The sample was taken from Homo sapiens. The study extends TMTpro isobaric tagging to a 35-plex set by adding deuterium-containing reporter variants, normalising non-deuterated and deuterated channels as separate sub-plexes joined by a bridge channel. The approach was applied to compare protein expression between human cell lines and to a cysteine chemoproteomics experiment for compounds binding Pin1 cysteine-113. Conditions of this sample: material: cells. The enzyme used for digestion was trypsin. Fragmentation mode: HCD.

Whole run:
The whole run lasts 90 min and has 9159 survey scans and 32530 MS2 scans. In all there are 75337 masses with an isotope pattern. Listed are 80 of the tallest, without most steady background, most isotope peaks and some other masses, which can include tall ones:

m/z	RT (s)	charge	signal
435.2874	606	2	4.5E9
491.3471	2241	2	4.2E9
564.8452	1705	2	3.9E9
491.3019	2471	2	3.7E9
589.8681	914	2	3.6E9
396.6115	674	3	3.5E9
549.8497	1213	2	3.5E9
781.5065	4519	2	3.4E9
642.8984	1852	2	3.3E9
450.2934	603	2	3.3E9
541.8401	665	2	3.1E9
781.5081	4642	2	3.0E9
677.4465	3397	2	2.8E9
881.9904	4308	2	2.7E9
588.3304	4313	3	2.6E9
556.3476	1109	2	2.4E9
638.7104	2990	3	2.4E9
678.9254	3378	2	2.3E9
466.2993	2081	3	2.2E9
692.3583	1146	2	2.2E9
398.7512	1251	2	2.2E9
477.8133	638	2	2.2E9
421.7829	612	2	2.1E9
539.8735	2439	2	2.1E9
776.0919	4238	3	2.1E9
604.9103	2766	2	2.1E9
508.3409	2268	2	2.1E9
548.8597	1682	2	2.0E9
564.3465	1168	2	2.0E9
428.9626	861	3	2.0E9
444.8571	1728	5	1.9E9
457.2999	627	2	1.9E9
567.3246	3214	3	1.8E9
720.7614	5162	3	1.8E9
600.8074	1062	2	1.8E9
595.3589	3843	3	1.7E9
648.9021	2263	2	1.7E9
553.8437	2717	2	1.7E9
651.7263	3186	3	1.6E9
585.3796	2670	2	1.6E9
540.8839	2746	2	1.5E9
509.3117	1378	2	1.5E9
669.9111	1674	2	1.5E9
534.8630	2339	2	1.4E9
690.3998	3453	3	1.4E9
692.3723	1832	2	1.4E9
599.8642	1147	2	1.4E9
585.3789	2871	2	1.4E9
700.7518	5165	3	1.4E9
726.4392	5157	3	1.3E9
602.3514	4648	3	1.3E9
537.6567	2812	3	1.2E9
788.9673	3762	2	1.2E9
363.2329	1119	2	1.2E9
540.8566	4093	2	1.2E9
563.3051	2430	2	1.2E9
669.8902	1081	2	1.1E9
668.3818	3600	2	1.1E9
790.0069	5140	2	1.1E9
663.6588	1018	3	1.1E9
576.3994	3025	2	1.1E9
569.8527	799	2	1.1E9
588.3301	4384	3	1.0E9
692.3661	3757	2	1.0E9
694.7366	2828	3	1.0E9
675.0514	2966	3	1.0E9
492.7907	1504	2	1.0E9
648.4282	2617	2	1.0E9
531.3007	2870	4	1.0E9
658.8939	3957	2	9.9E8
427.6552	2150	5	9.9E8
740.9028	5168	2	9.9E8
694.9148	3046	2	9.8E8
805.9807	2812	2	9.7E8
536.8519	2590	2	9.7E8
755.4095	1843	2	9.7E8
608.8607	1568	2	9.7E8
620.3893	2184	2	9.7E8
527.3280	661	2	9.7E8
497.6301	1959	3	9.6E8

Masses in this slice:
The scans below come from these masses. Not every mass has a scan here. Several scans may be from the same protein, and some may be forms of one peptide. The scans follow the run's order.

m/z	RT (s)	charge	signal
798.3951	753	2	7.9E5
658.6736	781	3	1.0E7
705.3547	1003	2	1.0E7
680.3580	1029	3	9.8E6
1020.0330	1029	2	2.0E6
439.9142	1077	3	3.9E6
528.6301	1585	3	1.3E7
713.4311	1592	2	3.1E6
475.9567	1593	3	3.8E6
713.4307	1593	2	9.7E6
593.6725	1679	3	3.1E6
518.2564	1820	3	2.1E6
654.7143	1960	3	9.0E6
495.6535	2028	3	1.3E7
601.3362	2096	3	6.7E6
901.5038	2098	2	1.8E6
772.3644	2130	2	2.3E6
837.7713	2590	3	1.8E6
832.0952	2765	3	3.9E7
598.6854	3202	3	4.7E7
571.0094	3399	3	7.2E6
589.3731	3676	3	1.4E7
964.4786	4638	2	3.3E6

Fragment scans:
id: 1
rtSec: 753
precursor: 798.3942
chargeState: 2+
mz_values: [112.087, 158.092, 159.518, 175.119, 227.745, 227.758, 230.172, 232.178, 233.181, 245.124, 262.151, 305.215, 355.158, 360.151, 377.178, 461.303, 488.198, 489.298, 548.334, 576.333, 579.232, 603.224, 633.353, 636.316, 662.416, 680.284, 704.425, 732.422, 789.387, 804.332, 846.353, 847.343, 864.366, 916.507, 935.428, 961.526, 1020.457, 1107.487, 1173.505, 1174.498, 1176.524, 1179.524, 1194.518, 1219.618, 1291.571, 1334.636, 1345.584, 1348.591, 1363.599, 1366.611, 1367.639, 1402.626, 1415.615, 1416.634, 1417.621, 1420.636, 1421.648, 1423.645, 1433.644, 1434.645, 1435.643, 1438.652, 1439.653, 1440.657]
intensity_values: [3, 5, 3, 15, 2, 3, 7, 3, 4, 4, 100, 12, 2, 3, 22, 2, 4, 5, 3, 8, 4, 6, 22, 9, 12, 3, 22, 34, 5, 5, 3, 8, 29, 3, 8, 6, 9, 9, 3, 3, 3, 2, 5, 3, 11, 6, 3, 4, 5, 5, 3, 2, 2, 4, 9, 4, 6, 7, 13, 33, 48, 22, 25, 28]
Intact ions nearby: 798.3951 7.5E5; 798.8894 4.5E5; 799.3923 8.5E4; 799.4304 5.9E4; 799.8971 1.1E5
Peak identities: 175.119 [y1], 262.151 [y2], 377.178 [y3], 579.232 [y5], 680.284 [y6], 864.366 [y8], 1020.457 [y10], 1107.487 [y11], 1194.518 [y12], 489.298 [b2], 576.333 [b3], 633.353 [b4], 732.422 [b5], 916.507 [b7], 1219.618 [b10], 1334.636 [b11], 158.092 [y1-NH3], 245.124 [y2-NH3], 360.151 [y3-NH3], 846.353 [y8-H2O], 847.343 [y8-NH3], 1176.524 [y12-H2O], 461.303 [a2], 548.334 [a3], 704.425 [a5], 789.387 [precursor-H2O++], 488.198 [int PSTSD], 603.224 [int PSTSDD], 112.087 [imm. R-NH3], 305.215 [intact tag]
Peptide call: [+304.2071]-PSSGVPSTSDDSR, probability 99%

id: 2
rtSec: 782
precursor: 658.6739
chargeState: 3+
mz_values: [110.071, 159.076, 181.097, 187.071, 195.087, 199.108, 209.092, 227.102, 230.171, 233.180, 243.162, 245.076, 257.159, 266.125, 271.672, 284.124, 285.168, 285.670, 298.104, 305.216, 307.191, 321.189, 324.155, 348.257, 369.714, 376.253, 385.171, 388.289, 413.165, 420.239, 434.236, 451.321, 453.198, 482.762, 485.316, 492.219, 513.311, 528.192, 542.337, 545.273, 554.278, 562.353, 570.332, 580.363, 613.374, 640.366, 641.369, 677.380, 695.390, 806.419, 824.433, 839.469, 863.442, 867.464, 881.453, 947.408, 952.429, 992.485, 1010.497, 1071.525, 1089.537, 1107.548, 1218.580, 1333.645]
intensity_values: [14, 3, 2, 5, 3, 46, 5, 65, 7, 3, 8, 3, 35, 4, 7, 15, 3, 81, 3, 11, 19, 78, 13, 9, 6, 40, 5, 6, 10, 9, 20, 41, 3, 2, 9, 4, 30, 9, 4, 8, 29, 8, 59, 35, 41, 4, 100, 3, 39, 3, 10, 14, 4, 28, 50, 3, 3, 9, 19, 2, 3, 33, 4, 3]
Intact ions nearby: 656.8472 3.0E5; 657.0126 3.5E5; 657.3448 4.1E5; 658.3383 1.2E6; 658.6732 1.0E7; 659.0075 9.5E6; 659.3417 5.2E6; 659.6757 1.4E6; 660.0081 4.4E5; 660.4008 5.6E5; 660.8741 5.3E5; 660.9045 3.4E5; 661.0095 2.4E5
Peak identities: 451.321 [y1], 580.363 [y2], 695.390 [y3], 824.433 [y4], 881.453 [y5], 1010.497 [y6], 1107.548 [y7], 554.278 [y7++], 1333.645 [y9], 376.253 [b1], 513.311 [b2], 257.159 [b2++], 570.332 [b3], 285.670 [b3++], 641.369 [b4], 321.189 [b4++], 369.714 [b5++], 867.464 [b6], 434.236 [b6++], 482.762 [b7++], 562.353 [y2-H2O], 677.380 [y3-H2O], 806.419 [y4-H2O], 863.442 [y5-H2O], 992.485 [y6-H2O], 1089.537 [y7-H2O], 545.273 [y7-H2O++], 1218.580 [y8-H2O], 348.257 [a1], 485.316 [a2], 542.337 [a3], 613.374 [a4], 839.469 [a6], 159.076 [int EG-CO], 187.071 [int EG], 195.087 [int HG], 199.108 [int PE-CO], 209.092 [int PE-H2O], 227.102 [int PE], 245.076 [int ED], 266.125 [int HGA], 284.124 [int PEG], 324.155 [int PEP], 413.165 [int EPEG], 453.198 [int PEPE], 528.192 [int PEGED], 110.071 [imm. H], 305.216 [intact tag]
Peptide call: [+304.2071]-AHGAPEPEGEDEK[+304.2071], probability 99%

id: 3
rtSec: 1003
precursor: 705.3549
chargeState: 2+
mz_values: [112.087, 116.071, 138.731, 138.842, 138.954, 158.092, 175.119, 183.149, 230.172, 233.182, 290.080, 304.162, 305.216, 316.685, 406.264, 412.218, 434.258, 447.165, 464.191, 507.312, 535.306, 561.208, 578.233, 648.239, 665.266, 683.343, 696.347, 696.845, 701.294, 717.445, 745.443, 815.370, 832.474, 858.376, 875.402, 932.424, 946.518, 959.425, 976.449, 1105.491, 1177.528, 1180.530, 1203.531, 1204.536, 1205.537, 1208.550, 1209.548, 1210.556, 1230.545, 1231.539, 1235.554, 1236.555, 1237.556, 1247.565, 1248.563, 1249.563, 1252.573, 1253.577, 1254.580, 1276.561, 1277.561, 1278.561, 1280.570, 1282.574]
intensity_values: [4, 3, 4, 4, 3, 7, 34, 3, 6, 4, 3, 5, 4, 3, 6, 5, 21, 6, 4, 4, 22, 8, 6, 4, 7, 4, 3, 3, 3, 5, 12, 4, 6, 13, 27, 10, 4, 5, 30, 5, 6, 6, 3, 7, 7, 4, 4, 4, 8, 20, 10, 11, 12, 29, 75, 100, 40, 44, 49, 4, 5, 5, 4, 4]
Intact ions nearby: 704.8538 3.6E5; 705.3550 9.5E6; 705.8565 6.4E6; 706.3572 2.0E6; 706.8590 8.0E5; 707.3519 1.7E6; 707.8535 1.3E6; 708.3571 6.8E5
Peak identities: 175.119 [y1], 304.162 [y2], 464.191 [y3], 578.233 [y4], 665.266 [y5], 875.402 [y7], 976.449 [y8], 434.258 [b1], 535.306 [b2], 745.443 [b4], 832.474 [b5], 946.518 [b6], 158.092 [y1-NH3], 447.165 [y3-NH3], 561.208 [y4-NH3], 648.239 [y5-NH3], 858.376 [y7-NH3], 959.425 [y8-NH3], 406.264 [a1], 507.312 [a2], 717.445 [a4], 696.347 [precursor-H2O++], 696.845 [precursor-NH3++], 412.218 [int PLSN], 701.294 [int PLSNC[+57.0215]E], 112.087 [imm. R-NH3], 305.216 [intact tag]
Peptide call: [+304.2071]-ETPLSNC[+57.0215]ER, probability 99%

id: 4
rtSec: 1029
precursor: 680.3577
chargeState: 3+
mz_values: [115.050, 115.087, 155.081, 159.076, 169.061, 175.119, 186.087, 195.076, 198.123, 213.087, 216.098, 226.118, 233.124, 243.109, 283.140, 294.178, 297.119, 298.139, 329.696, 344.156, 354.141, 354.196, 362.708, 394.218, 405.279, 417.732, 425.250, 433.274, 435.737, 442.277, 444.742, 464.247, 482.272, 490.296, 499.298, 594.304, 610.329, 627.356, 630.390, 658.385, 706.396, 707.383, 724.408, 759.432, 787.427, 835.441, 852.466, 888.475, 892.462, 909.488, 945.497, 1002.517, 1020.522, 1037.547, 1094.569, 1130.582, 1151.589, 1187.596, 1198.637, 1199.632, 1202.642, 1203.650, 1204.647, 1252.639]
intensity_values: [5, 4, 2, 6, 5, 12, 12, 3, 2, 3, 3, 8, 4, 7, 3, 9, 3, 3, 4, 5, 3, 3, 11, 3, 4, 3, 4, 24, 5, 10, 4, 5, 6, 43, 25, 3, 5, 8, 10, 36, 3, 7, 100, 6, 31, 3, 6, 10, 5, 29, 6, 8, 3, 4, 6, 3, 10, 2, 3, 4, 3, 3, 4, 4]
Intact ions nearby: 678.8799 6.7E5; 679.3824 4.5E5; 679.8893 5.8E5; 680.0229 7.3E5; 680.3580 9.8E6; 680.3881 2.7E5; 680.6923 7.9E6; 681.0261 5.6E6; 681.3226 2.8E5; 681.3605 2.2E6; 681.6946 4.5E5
Peak identities: 175.119 [y1], 442.277 [y4], 499.298 [y5], 627.356 [y6], 724.408 [y7], 362.708 [y7++], 852.466 [y8], 909.488 [y9], 1037.547 [y10], 1094.569 [y11], 1151.589 [y12], 1252.639 [y13], 433.274 [b1], 490.296 [b2], 658.385 [b4], 787.427 [b5], 888.475 [b6], 945.497 [b7], 1002.517 [b8], 1130.582 [b9], 1187.596 [b10], 425.250 [y4-NH3], 482.272 [y5-NH3], 610.329 [y6-NH3], 707.383 [y7-NH3], 354.196 [y7-NH3++], 835.441 [y8-NH3], 892.462 [y9-NH3], 1020.522 [y10-NH3], 405.279 [a1], 630.390 [a4], 759.432 [a5], 115.050 [int GG], 155.081 [int GP], 159.076 [int TG], 186.087 [int GQ], 198.123 [int QP-CO], 216.098 [int TGG], 226.118 [int QP], 243.109 [int GGQ], 283.140 [int GQP], 298.139 [int PAE], 344.156 [int TGGQ]
Peptide call: [+304.2071]-QGPAETGGQGQPQGPGLR, probability 99%

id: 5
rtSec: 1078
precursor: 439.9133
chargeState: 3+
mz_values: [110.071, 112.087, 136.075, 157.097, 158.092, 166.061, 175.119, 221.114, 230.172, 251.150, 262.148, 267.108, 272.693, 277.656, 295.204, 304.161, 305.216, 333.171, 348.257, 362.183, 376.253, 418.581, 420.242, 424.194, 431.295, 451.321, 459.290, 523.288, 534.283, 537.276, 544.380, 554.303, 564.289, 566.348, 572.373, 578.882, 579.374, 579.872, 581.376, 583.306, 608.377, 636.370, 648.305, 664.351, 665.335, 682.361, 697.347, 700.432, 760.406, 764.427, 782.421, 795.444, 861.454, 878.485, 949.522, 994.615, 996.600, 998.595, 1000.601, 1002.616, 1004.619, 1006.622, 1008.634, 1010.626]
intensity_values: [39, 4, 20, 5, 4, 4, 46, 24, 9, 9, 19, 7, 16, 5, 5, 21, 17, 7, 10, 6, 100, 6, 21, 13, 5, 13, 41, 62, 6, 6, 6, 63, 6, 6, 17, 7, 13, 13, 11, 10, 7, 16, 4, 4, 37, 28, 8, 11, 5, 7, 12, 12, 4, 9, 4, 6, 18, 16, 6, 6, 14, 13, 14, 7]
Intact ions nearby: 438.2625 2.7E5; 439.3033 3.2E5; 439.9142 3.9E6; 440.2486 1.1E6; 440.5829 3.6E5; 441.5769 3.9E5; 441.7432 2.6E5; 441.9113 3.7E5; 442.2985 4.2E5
Peak identities: 175.119 [y1], 304.161 [y2], 221.114 [y3++], 554.303 [y4], 277.656 [y4++], 682.361 [y5], 795.444 [y6], 376.253 [b1], 523.288 [b2], 636.370 [b3], 764.427 [b4], 158.092 [y1-NH3], 424.194 [y3-NH3], 537.276 [y4-NH3], 664.351 [y5-H2O], 665.335 [y5-NH3], 333.171 [y5-NH3++], 878.485 [y7-CH4SO], 459.290 [b2-CH4SO], 572.373 [b3-CH4SO], 700.432 [b4-CH4SO], 348.257 [a1], 608.377 [a3], 418.581 [precursor-CH4SO+++], 251.150 [int LH], 267.108 [int HE], 110.071 [imm. H], 112.087 [imm. R-NH3], 305.216 [intact tag]
Peptide call: [+304.2071]-AM[+15.9949]LQLHER, probability 99%

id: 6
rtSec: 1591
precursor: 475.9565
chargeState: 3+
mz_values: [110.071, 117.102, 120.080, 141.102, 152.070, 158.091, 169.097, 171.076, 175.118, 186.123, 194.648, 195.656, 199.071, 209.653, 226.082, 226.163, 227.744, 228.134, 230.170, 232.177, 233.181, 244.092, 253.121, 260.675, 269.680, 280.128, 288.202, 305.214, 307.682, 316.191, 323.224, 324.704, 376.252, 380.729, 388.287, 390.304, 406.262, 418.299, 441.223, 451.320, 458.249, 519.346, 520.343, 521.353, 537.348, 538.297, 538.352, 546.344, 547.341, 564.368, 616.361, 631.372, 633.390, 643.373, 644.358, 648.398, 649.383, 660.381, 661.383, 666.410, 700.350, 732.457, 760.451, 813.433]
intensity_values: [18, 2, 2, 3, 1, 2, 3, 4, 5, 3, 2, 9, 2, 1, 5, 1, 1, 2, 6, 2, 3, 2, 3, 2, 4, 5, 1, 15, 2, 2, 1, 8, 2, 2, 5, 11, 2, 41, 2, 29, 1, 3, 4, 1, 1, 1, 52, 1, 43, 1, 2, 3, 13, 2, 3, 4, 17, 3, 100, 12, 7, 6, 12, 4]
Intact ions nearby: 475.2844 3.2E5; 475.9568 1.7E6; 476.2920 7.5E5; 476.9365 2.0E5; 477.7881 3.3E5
Peak identities: 451.320 [y1], 226.163 [y1++], 538.352 [y2], 269.680 [y2++], 666.410 [y3], 418.299 [b1], 547.341 [b2], 661.383 [b3], 760.451 [b4], 520.343 [y2-H2O], 260.675 [y2-H2O++], 648.398 [y3-H2O], 649.383 [y3-NH3], 324.704 [y3-H2O++], 643.373 [b3-H2O], 644.358 [b3-NH3], 390.304 [a1], 519.346 [a2], 633.390 [a3], 732.457 [a4], 226.082 [int EN-H2O], 228.134 [int VQ], 244.092 [int EN], 305.214 [intact tag]
Peptide call: [+304.2071]-IENVQSK[+304.2071], probability 99%

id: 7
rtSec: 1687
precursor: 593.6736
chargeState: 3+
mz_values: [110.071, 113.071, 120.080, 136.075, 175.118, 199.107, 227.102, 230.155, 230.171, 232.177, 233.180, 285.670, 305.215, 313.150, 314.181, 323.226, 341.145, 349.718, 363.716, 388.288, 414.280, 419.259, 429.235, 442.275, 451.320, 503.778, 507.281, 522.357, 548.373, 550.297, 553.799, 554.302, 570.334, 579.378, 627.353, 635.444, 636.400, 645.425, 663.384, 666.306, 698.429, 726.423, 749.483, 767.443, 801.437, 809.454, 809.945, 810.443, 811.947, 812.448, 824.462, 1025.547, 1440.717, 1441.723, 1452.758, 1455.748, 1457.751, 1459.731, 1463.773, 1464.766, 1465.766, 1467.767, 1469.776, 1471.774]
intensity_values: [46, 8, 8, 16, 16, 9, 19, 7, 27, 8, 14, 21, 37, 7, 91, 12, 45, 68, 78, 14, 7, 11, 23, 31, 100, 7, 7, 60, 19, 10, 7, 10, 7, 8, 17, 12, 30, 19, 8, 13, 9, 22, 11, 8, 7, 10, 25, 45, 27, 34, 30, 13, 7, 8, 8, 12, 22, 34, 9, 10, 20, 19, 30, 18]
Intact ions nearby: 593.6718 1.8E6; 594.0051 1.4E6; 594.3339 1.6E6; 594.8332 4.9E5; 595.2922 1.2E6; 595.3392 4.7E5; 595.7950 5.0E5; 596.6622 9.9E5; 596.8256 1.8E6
Peak identities: 451.320 [y1], 548.373 [y2], 645.425 [y3], 419.259 [b1], 550.297 [b2], 663.384 [b3], 305.215 [intact tag]
Peptide call: [+304.2071]-NMLGEREPPK[+304.2071], probability 90%

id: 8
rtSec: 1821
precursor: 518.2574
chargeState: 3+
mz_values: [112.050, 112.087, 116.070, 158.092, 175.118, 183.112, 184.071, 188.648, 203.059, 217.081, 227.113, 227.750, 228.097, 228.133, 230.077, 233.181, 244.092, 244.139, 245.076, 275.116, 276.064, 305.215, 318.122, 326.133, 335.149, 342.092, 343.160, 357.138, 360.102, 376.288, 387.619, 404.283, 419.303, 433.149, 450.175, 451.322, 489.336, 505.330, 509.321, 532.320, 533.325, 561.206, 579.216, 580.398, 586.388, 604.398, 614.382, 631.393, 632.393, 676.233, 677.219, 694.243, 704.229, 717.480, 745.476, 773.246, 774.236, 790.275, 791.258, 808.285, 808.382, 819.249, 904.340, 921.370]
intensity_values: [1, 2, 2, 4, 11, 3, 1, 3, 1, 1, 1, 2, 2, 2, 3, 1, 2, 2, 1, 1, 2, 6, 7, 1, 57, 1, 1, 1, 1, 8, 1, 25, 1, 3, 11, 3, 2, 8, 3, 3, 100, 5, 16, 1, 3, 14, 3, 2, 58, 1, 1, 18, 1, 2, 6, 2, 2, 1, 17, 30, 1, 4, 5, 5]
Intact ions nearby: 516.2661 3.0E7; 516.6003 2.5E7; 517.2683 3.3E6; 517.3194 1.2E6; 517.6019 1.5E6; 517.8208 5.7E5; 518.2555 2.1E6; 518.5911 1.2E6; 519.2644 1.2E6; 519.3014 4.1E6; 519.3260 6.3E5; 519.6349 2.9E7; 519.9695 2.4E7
Peak identities: 175.118 [y1], 335.149 [y2], 450.175 [y3], 579.216 [y4], 694.243 [y5], 808.285 [y6], 921.370 [y7], 404.283 [b1], 533.325 [b2], 632.393 [b3], 745.476 [b4], 158.092 [y1-NH3], 318.122 [y2-NH3], 433.149 [y3-NH3], 217.081 [y3-NH3++], 561.206 [y4-H2O], 676.233 [y5-H2O], 677.219 [y5-NH3], 790.275 [y6-H2O], 791.258 [y6-NH3], 904.340 [y7-NH3], 614.382 [b3-H2O], 376.288 [a1], 505.330 [a2], 604.398 [a3], 717.480 [a4], 228.133 [int LN], 230.077 [int ND], 245.076 [int DE], 276.064 [int DC[+57.0215]], 342.092 [int DED-H2O], 343.160 [int LND], 360.102 [int DED], 112.087 [imm. R-NH3], 305.215 [intact tag]
Peptide call: [+304.2071]-VEVLNDEDC[+57.0215]R, probability 99%

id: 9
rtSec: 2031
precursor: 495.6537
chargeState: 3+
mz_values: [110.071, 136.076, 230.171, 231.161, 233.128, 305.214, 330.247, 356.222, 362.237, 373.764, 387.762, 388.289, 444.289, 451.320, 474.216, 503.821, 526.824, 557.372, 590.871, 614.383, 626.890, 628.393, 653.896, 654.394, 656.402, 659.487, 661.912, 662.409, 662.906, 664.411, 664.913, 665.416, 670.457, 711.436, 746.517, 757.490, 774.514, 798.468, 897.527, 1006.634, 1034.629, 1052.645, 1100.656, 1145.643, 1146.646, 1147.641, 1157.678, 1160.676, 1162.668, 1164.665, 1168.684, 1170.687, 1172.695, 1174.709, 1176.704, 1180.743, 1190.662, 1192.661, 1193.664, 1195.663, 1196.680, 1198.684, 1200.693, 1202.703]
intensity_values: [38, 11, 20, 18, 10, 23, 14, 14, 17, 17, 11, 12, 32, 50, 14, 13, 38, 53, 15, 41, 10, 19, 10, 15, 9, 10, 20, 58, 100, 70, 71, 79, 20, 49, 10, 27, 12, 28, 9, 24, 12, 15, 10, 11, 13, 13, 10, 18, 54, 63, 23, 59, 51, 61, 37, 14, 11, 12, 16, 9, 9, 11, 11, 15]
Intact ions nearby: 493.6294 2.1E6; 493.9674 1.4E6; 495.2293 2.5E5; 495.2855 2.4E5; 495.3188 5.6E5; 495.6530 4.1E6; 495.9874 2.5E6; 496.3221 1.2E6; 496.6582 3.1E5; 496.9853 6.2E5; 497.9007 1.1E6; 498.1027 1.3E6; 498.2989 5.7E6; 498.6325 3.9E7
Peak identities: 451.320 [y1], 614.383 [y2], 711.436 [y3], 356.222 [y3++], 798.468 [y4], 231.161 [b1++], 774.514 [b4], 387.762 [b4++], 1034.629 [b6], 1006.634 [y6-H2O], 503.821 [y6-H2O++], 557.372 [b2-NH3], 670.457 [b3-NH3], 757.490 [b4-NH3], 659.487 [a3], 746.517 [a4], 136.076 [imm. Y], 305.214 [intact tag]
Peptide call: [+304.2071]-RLISPYK[+304.2071], probability 99%

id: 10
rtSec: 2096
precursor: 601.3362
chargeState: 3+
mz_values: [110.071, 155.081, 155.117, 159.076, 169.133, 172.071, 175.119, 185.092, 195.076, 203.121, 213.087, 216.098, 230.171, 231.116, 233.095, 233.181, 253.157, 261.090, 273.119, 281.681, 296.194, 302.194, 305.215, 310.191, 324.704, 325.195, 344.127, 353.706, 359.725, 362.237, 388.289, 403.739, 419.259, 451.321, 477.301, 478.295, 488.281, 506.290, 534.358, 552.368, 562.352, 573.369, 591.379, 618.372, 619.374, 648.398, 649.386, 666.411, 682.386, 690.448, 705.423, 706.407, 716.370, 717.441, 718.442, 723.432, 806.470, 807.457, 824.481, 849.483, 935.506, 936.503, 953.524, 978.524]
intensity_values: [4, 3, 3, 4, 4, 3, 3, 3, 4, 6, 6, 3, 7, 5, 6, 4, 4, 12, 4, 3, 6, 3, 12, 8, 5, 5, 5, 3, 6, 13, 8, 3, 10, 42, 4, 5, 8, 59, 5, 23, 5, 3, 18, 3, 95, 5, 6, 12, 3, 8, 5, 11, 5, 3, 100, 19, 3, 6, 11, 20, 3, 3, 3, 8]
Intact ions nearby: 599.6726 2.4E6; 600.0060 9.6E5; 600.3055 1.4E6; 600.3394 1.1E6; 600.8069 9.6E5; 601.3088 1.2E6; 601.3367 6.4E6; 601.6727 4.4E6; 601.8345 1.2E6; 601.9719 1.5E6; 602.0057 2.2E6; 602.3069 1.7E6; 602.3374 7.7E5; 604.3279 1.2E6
Peak identities: 451.321 [y1], 552.368 [y2], 666.411 [y3], 723.432 [y4], 824.481 [y5], 953.524 [y6], 419.259 [b1], 506.290 [b2], 619.374 [b3], 718.442 [b4], 849.483 [b5], 978.524 [b6], 534.358 [y2-H2O], 648.398 [y3-H2O], 649.386 [y3-NH3], 324.704 [y3-H2O++], 325.195 [y3-NH3++], 705.423 [y4-H2O], 706.407 [y4-NH3], 353.706 [y4-NH3++], 806.470 [y5-H2O], 807.457 [y5-NH3], 403.739 [y5-H2O++], 935.506 [y6-H2O], 936.503 [y6-NH3], 488.281 [b2-H2O], 478.295 [a2], 591.379 [a3], 690.448 [a4], 159.076 [int TG], 172.071 [int GN], 203.121 [int VM-CO], 216.098 [int NT], 231.116 [int VM], 233.095 [int ME-CO], 261.090 [int ME], 273.119 [int TGN], 305.215 [intact tag]
Peptide call: [+304.2071]-NSIVMETGNTK[+304.2071], probability 99%

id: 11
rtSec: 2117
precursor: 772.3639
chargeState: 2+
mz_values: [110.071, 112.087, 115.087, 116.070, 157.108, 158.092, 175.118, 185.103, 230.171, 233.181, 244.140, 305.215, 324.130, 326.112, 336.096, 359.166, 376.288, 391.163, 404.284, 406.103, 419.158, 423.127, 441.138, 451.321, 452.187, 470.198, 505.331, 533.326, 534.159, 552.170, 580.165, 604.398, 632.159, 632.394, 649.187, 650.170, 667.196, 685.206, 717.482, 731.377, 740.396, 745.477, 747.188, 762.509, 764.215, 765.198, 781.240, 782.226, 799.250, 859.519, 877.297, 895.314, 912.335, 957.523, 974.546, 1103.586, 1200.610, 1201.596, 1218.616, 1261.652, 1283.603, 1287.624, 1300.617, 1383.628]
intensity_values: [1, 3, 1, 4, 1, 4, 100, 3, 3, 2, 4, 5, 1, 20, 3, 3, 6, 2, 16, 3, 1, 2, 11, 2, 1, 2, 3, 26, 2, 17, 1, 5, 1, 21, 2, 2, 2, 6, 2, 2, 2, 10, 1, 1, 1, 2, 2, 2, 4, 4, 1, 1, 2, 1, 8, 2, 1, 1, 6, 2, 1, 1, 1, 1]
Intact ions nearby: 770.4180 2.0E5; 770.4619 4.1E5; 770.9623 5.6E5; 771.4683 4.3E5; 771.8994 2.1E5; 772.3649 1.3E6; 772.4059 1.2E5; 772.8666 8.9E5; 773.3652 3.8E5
Relative to scan 8, this peptide measures about 9.04 Da lighter. Shared peaks include that scan's b1, b2, b3, b4 and y1. Shifted by that mass: that scan's y2 to 326.112, y3 to 441.138, y5 to 685.206, y6 to 799.250, y7 to 912.335.
Peak identities: 175.118 [y1], 326.112 [y2], 441.138 [y3], 685.206 [y5], 799.250 [y6], 912.335 [y7], 404.284 [b1], 533.326 [b2], 632.394 [b3], 745.477 [b4], 859.519 [b5], 974.546 [b6], 1103.586 [b7], 1218.616 [b8], 157.108 [y1-H2O], 158.092 [y1-NH3], 423.127 [y3-H2O], 552.170 [y4-H2O], 667.196 [y5-H2O], 781.240 [y6-H2O], 782.226 [y6-NH3], 895.314 [y7-NH3], 957.523 [b6-NH3], 1200.610 [b8-H2O], 1201.596 [b8-NH3], 376.288 [a1], 505.331 [a2], 604.398 [a3], 717.482 [a4], 112.087 [imm. R-NH3], 305.215 [intact tag]
Peptide call: [+304.2071]-VEVLNDEDC[+47.9847]R, probability 90%

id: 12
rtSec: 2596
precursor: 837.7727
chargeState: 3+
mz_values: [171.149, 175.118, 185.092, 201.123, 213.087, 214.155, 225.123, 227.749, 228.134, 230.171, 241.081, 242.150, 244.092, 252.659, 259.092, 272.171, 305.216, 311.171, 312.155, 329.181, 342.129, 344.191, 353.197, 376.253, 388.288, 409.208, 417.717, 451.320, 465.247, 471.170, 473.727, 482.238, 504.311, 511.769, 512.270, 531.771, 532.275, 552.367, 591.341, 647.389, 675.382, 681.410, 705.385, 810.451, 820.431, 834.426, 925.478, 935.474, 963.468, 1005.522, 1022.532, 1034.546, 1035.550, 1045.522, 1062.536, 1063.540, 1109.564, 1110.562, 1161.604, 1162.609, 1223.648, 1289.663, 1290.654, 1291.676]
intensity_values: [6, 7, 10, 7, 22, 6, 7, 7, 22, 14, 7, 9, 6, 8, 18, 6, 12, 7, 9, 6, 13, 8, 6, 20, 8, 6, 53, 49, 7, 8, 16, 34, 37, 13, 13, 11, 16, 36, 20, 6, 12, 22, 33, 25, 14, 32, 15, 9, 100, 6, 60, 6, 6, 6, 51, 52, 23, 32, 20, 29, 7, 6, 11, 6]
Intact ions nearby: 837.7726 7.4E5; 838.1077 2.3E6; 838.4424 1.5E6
Peak identities: 451.320 [y1], 552.367 [y2], 681.410 [y3], 810.451 [y4], 925.478 [y5], 1022.532 [y6], 511.769 [y6++], 1109.564 [y7], 376.253 [b1], 504.311 [b2], 591.341 [b3], 705.385 [b4], 834.426 [b5], 963.468 [b6], 1062.536 [b7], 1161.604 [b8], 1289.663 [b9], 935.474 [a6], 1034.546 [a7], 185.092 [int SP], 201.123 [int LS], 213.087 [int PD], 214.155 [int QL-CO], 228.134 [int VQ], 241.081 [int EE-H2O], 242.150 [int QL], 244.092 [int NE], 259.092 [int EE], 311.171 [int QLS-H2O], 329.181 [int QLS], 342.129 [int PDE], 471.170 [int PDEE], 305.216 [intact tag], 512.270 [y6++ isotope], 1035.550 [a7 isotope], 1063.540 [b7 isotope]
Peptide call: [+304.2071]-AQSNEEVVQLSPDEETK[+304.2071], probability 99%

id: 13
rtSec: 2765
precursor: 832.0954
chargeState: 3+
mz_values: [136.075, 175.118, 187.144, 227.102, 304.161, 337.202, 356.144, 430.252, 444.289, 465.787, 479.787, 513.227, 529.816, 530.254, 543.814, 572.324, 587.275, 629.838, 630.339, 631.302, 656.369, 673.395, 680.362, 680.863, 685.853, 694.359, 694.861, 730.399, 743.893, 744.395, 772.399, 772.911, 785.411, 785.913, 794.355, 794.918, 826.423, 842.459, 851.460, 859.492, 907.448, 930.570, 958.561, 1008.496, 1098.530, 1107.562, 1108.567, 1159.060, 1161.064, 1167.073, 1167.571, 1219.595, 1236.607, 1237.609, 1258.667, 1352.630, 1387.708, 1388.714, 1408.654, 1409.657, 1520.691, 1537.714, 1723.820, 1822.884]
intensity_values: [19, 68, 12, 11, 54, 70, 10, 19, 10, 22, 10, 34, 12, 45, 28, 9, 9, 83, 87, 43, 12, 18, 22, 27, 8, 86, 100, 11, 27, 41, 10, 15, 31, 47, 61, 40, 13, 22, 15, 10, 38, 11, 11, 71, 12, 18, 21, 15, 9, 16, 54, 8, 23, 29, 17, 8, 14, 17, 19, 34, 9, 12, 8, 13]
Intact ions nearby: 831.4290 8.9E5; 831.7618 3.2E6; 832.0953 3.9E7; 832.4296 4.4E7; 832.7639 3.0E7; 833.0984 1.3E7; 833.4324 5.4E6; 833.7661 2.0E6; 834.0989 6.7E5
Peak identities: 175.118 [y1], 304.161 [y2], 530.254 [y4], 631.302 [y5], 907.448 [y7], 1008.496 [y8], 1107.562 [y9], 1236.607 [y10], 1408.654 [y12], 673.395 [b3], 337.202 [b3++], 859.492 [b5], 430.252 [b5++], 958.561 [b6], 479.787 [b6++], 543.814 [b7++], 572.324 [b8++], 1258.667 [b9], 629.838 [b9++], 1387.708 [b10], 694.359 [b10++], 743.893 [b11++], 513.227 [y4-NH3], 656.369 [b3-NH3], 842.459 [b5-NH3], 785.411 [b12-H2O++], 930.570 [a6], 826.423 [precursor-NH3+++], 227.102 [int PE], 356.144 [int PEE], 136.075 [imm. Y], 630.339 [b9++ isotope], 694.861 [b10++ isotope], 744.395 [b11++ isotope], 785.913 [b12-H2O++ isotope], 1108.567 [y9 isotope], 1237.609 [y10 isotope], 1388.714 [b10 isotope]
Peptide call: [+304.2071]-RPDVSVQGDEVTLYTPEER, probability 99%

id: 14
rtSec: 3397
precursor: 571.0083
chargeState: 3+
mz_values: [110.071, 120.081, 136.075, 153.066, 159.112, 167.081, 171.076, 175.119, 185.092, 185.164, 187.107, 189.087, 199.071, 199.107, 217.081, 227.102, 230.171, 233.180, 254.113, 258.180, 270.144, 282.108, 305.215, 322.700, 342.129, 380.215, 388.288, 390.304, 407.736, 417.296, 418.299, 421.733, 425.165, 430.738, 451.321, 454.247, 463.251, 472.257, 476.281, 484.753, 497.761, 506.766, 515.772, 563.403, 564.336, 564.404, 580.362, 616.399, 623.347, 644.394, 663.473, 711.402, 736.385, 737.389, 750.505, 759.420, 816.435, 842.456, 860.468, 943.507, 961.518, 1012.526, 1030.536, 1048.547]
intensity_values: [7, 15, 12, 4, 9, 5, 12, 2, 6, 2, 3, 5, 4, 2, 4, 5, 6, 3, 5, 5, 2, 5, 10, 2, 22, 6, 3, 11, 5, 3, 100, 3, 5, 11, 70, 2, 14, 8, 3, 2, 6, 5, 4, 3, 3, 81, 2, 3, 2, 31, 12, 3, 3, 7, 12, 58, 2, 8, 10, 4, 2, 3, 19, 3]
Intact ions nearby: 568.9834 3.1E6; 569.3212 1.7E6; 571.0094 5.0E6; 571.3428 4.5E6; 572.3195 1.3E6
Peak identities: 451.321 [y1], 564.404 [y2], 663.473 [y3], 750.505 [y4], 418.299 [b1], 644.394 [b3], 759.420 [b4], 860.468 [b5], 961.518 [b6], 1048.547 [b7], 842.456 [b5-H2O], 943.507 [b6-H2O], 1030.536 [b7-H2O], 390.304 [a1], 616.399 [a3], 159.112 [int SV-CO], 171.076 [int TS-H2O], 187.107 [int SV], 189.087 [int TS], 199.071 [int DT-H2O], 199.107 [int PE-CO], 217.081 [int DT], 227.102 [int PE], 342.129 [int PED], 305.215 [intact tag]
Peptide call: [+304.2071]-LPEDTTSVLK[+304.2071], probability 99%

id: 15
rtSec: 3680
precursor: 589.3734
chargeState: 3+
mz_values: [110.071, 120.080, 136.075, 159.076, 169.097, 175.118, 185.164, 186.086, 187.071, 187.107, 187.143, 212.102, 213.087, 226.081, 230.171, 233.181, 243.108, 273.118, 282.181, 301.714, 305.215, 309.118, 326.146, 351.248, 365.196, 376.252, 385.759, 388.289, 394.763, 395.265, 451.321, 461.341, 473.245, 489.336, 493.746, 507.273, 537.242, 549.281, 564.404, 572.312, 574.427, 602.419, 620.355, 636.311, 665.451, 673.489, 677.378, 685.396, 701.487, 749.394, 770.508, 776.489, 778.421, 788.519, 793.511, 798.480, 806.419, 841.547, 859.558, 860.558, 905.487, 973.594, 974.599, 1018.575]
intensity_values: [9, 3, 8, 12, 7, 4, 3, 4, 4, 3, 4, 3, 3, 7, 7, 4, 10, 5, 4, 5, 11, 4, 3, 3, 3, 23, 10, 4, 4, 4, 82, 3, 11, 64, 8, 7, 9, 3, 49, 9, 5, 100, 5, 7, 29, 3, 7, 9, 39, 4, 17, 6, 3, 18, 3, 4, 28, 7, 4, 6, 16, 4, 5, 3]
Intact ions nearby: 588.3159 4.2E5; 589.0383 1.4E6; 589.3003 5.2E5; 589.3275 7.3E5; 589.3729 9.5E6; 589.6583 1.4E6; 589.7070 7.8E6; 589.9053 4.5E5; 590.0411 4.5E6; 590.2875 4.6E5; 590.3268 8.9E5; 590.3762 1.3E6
Peak identities: 451.321 [y1], 564.404 [y2], 665.451 [y3], 793.511 [y4], 376.252 [b1], 489.336 [b2], 602.419 [b3], 701.487 [b4], 788.519 [b5], 859.558 [b6], 973.594 [b7], 776.489 [y4-NH3], 770.508 [b5-H2O], 841.547 [b6-H2O], 461.341 [a2], 574.427 [a3], 673.489 [a4], 159.076 [int SA], 169.097 [int VS-H2O], 186.086 [int AN], 187.107 [int VS], 243.108 [int NQ], 273.118 [int SAN], 305.215 [intact tag]
Peptide call: [+304.2071]-ALLVSANQTLK[+304.2071], probability 99%

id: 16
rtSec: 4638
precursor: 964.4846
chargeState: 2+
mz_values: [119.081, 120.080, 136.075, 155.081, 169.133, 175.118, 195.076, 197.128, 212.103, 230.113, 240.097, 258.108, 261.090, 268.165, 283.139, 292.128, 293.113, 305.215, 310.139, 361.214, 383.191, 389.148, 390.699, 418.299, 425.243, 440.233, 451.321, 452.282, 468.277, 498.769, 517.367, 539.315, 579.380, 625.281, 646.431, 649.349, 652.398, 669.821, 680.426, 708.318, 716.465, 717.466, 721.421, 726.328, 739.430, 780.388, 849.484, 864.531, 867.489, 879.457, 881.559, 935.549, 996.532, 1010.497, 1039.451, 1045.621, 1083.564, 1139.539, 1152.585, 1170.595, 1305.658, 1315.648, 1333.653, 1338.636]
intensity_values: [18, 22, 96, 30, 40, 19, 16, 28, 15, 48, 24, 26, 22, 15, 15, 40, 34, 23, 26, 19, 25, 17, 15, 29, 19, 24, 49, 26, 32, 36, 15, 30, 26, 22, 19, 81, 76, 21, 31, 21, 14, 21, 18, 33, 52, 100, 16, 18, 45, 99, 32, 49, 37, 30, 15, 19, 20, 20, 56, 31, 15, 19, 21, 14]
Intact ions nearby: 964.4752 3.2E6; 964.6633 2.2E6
Peak identities: 310.139 [y2], 452.282 [b1], 539.315 [b2], 652.398 [b3], 739.430 [b4], 867.489 [b5], 996.532 [b6], 1083.564 [b7], 1170.595 [b8], 1333.653 [b9], 292.128 [y2-H2O], 293.113 [y2-NH3], 721.421 [b4-H2O], 849.484 [b5-H2O], 1152.585 [b8-H2O], 1315.648 [b9-H2O], 1305.658 [a9], 120.080 [imm. F], 136.075 [imm. Y], 305.215 [intact tag]
Peptide call: [+304.2071]-FSLSQESSYIATQY, probability 99%

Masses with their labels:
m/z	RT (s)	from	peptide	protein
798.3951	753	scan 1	[+304.2071]-PSSGVPSTSDDSR	ZCRB1
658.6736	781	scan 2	[+304.2071]-AHGAPEPEGEDEK[+304.2071]	NFKBIB
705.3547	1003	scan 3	[+304.2071]-ETPLSNC[+57.0215]ER	EXOSC9
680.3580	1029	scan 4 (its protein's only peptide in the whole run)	[+304.2071]-QGPAETGGQGQPQGPGLR	SCO2 (rests on one peptide)
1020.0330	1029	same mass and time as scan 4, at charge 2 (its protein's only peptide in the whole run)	[+304.2071]-QGPAETGGQGQPQGPGLR	SCO2 (rests on one peptide)
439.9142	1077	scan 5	[+304.2071]-AM[+15.9949]LQLHER	INTS4
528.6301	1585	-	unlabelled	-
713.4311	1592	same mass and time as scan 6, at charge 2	[+304.2071]-IENVQSK[+304.2071]	FRYL
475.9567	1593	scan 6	[+304.2071]-IENVQSK[+304.2071]	FRYL
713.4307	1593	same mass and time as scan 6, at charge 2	[+304.2071]-IENVQSK[+304.2071]	FRYL
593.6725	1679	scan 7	[+304.2071]-NMLGEREPPK[+304.2071]	ZCRB1
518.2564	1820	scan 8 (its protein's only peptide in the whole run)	[+304.2071]-VEVLNDEDC[+57.0215]R	NXN (rests on one peptide)
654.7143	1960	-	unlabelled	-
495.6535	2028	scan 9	[+304.2071]-RLISPYK[+304.2071]	HAT1
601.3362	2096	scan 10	[+304.2071]-NSIVMETGNTK[+304.2071]	PLRG1
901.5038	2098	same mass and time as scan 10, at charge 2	[+304.2071]-NSIVMETGNTK[+304.2071]	PLRG1
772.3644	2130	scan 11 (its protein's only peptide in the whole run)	[+304.2071]-VEVLNDEDC[+47.9847]R	NXN (rests on one peptide)
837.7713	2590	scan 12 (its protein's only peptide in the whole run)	[+304.2071]-AQSNEEVVQLSPDEETK[+304.2071]	RNASEL (rests on one peptide)
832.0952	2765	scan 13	[+304.2071]-RPDVSVQGDEVTLYTPEER	EXOSC9
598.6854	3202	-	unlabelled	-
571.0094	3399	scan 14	[+304.2071]-LPEDTTSVLK[+304.2071]	FRYL
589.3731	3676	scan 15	[+304.2071]-ALLVSANQTLK[+304.2071]	USP48
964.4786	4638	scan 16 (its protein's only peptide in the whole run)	[+304.2071]-FSLSQESSYIATQY	LBR (rests on one peptide)

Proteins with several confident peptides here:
- Scans 1 and 7: 2 peptides of Zinc finger CCHC-type and RNA-binding motif-containing protein 1 (ZCRB1, Q8TBF4). These scans cover residues 123-132 and 187-199 of its 217 residues.
- Scans 3 and 13: 2 peptides of Exosome complex component RRP45 (EXOSC9, Q06265). These scans cover residues 3-11 and 162-180 of its 439 residues.
- Scans 6 and 14: 2 peptides of Protein furry homolog-like (FRYL, O94915). These scans cover residues 2044-2050 and 2561-2570 of its 3013 residues.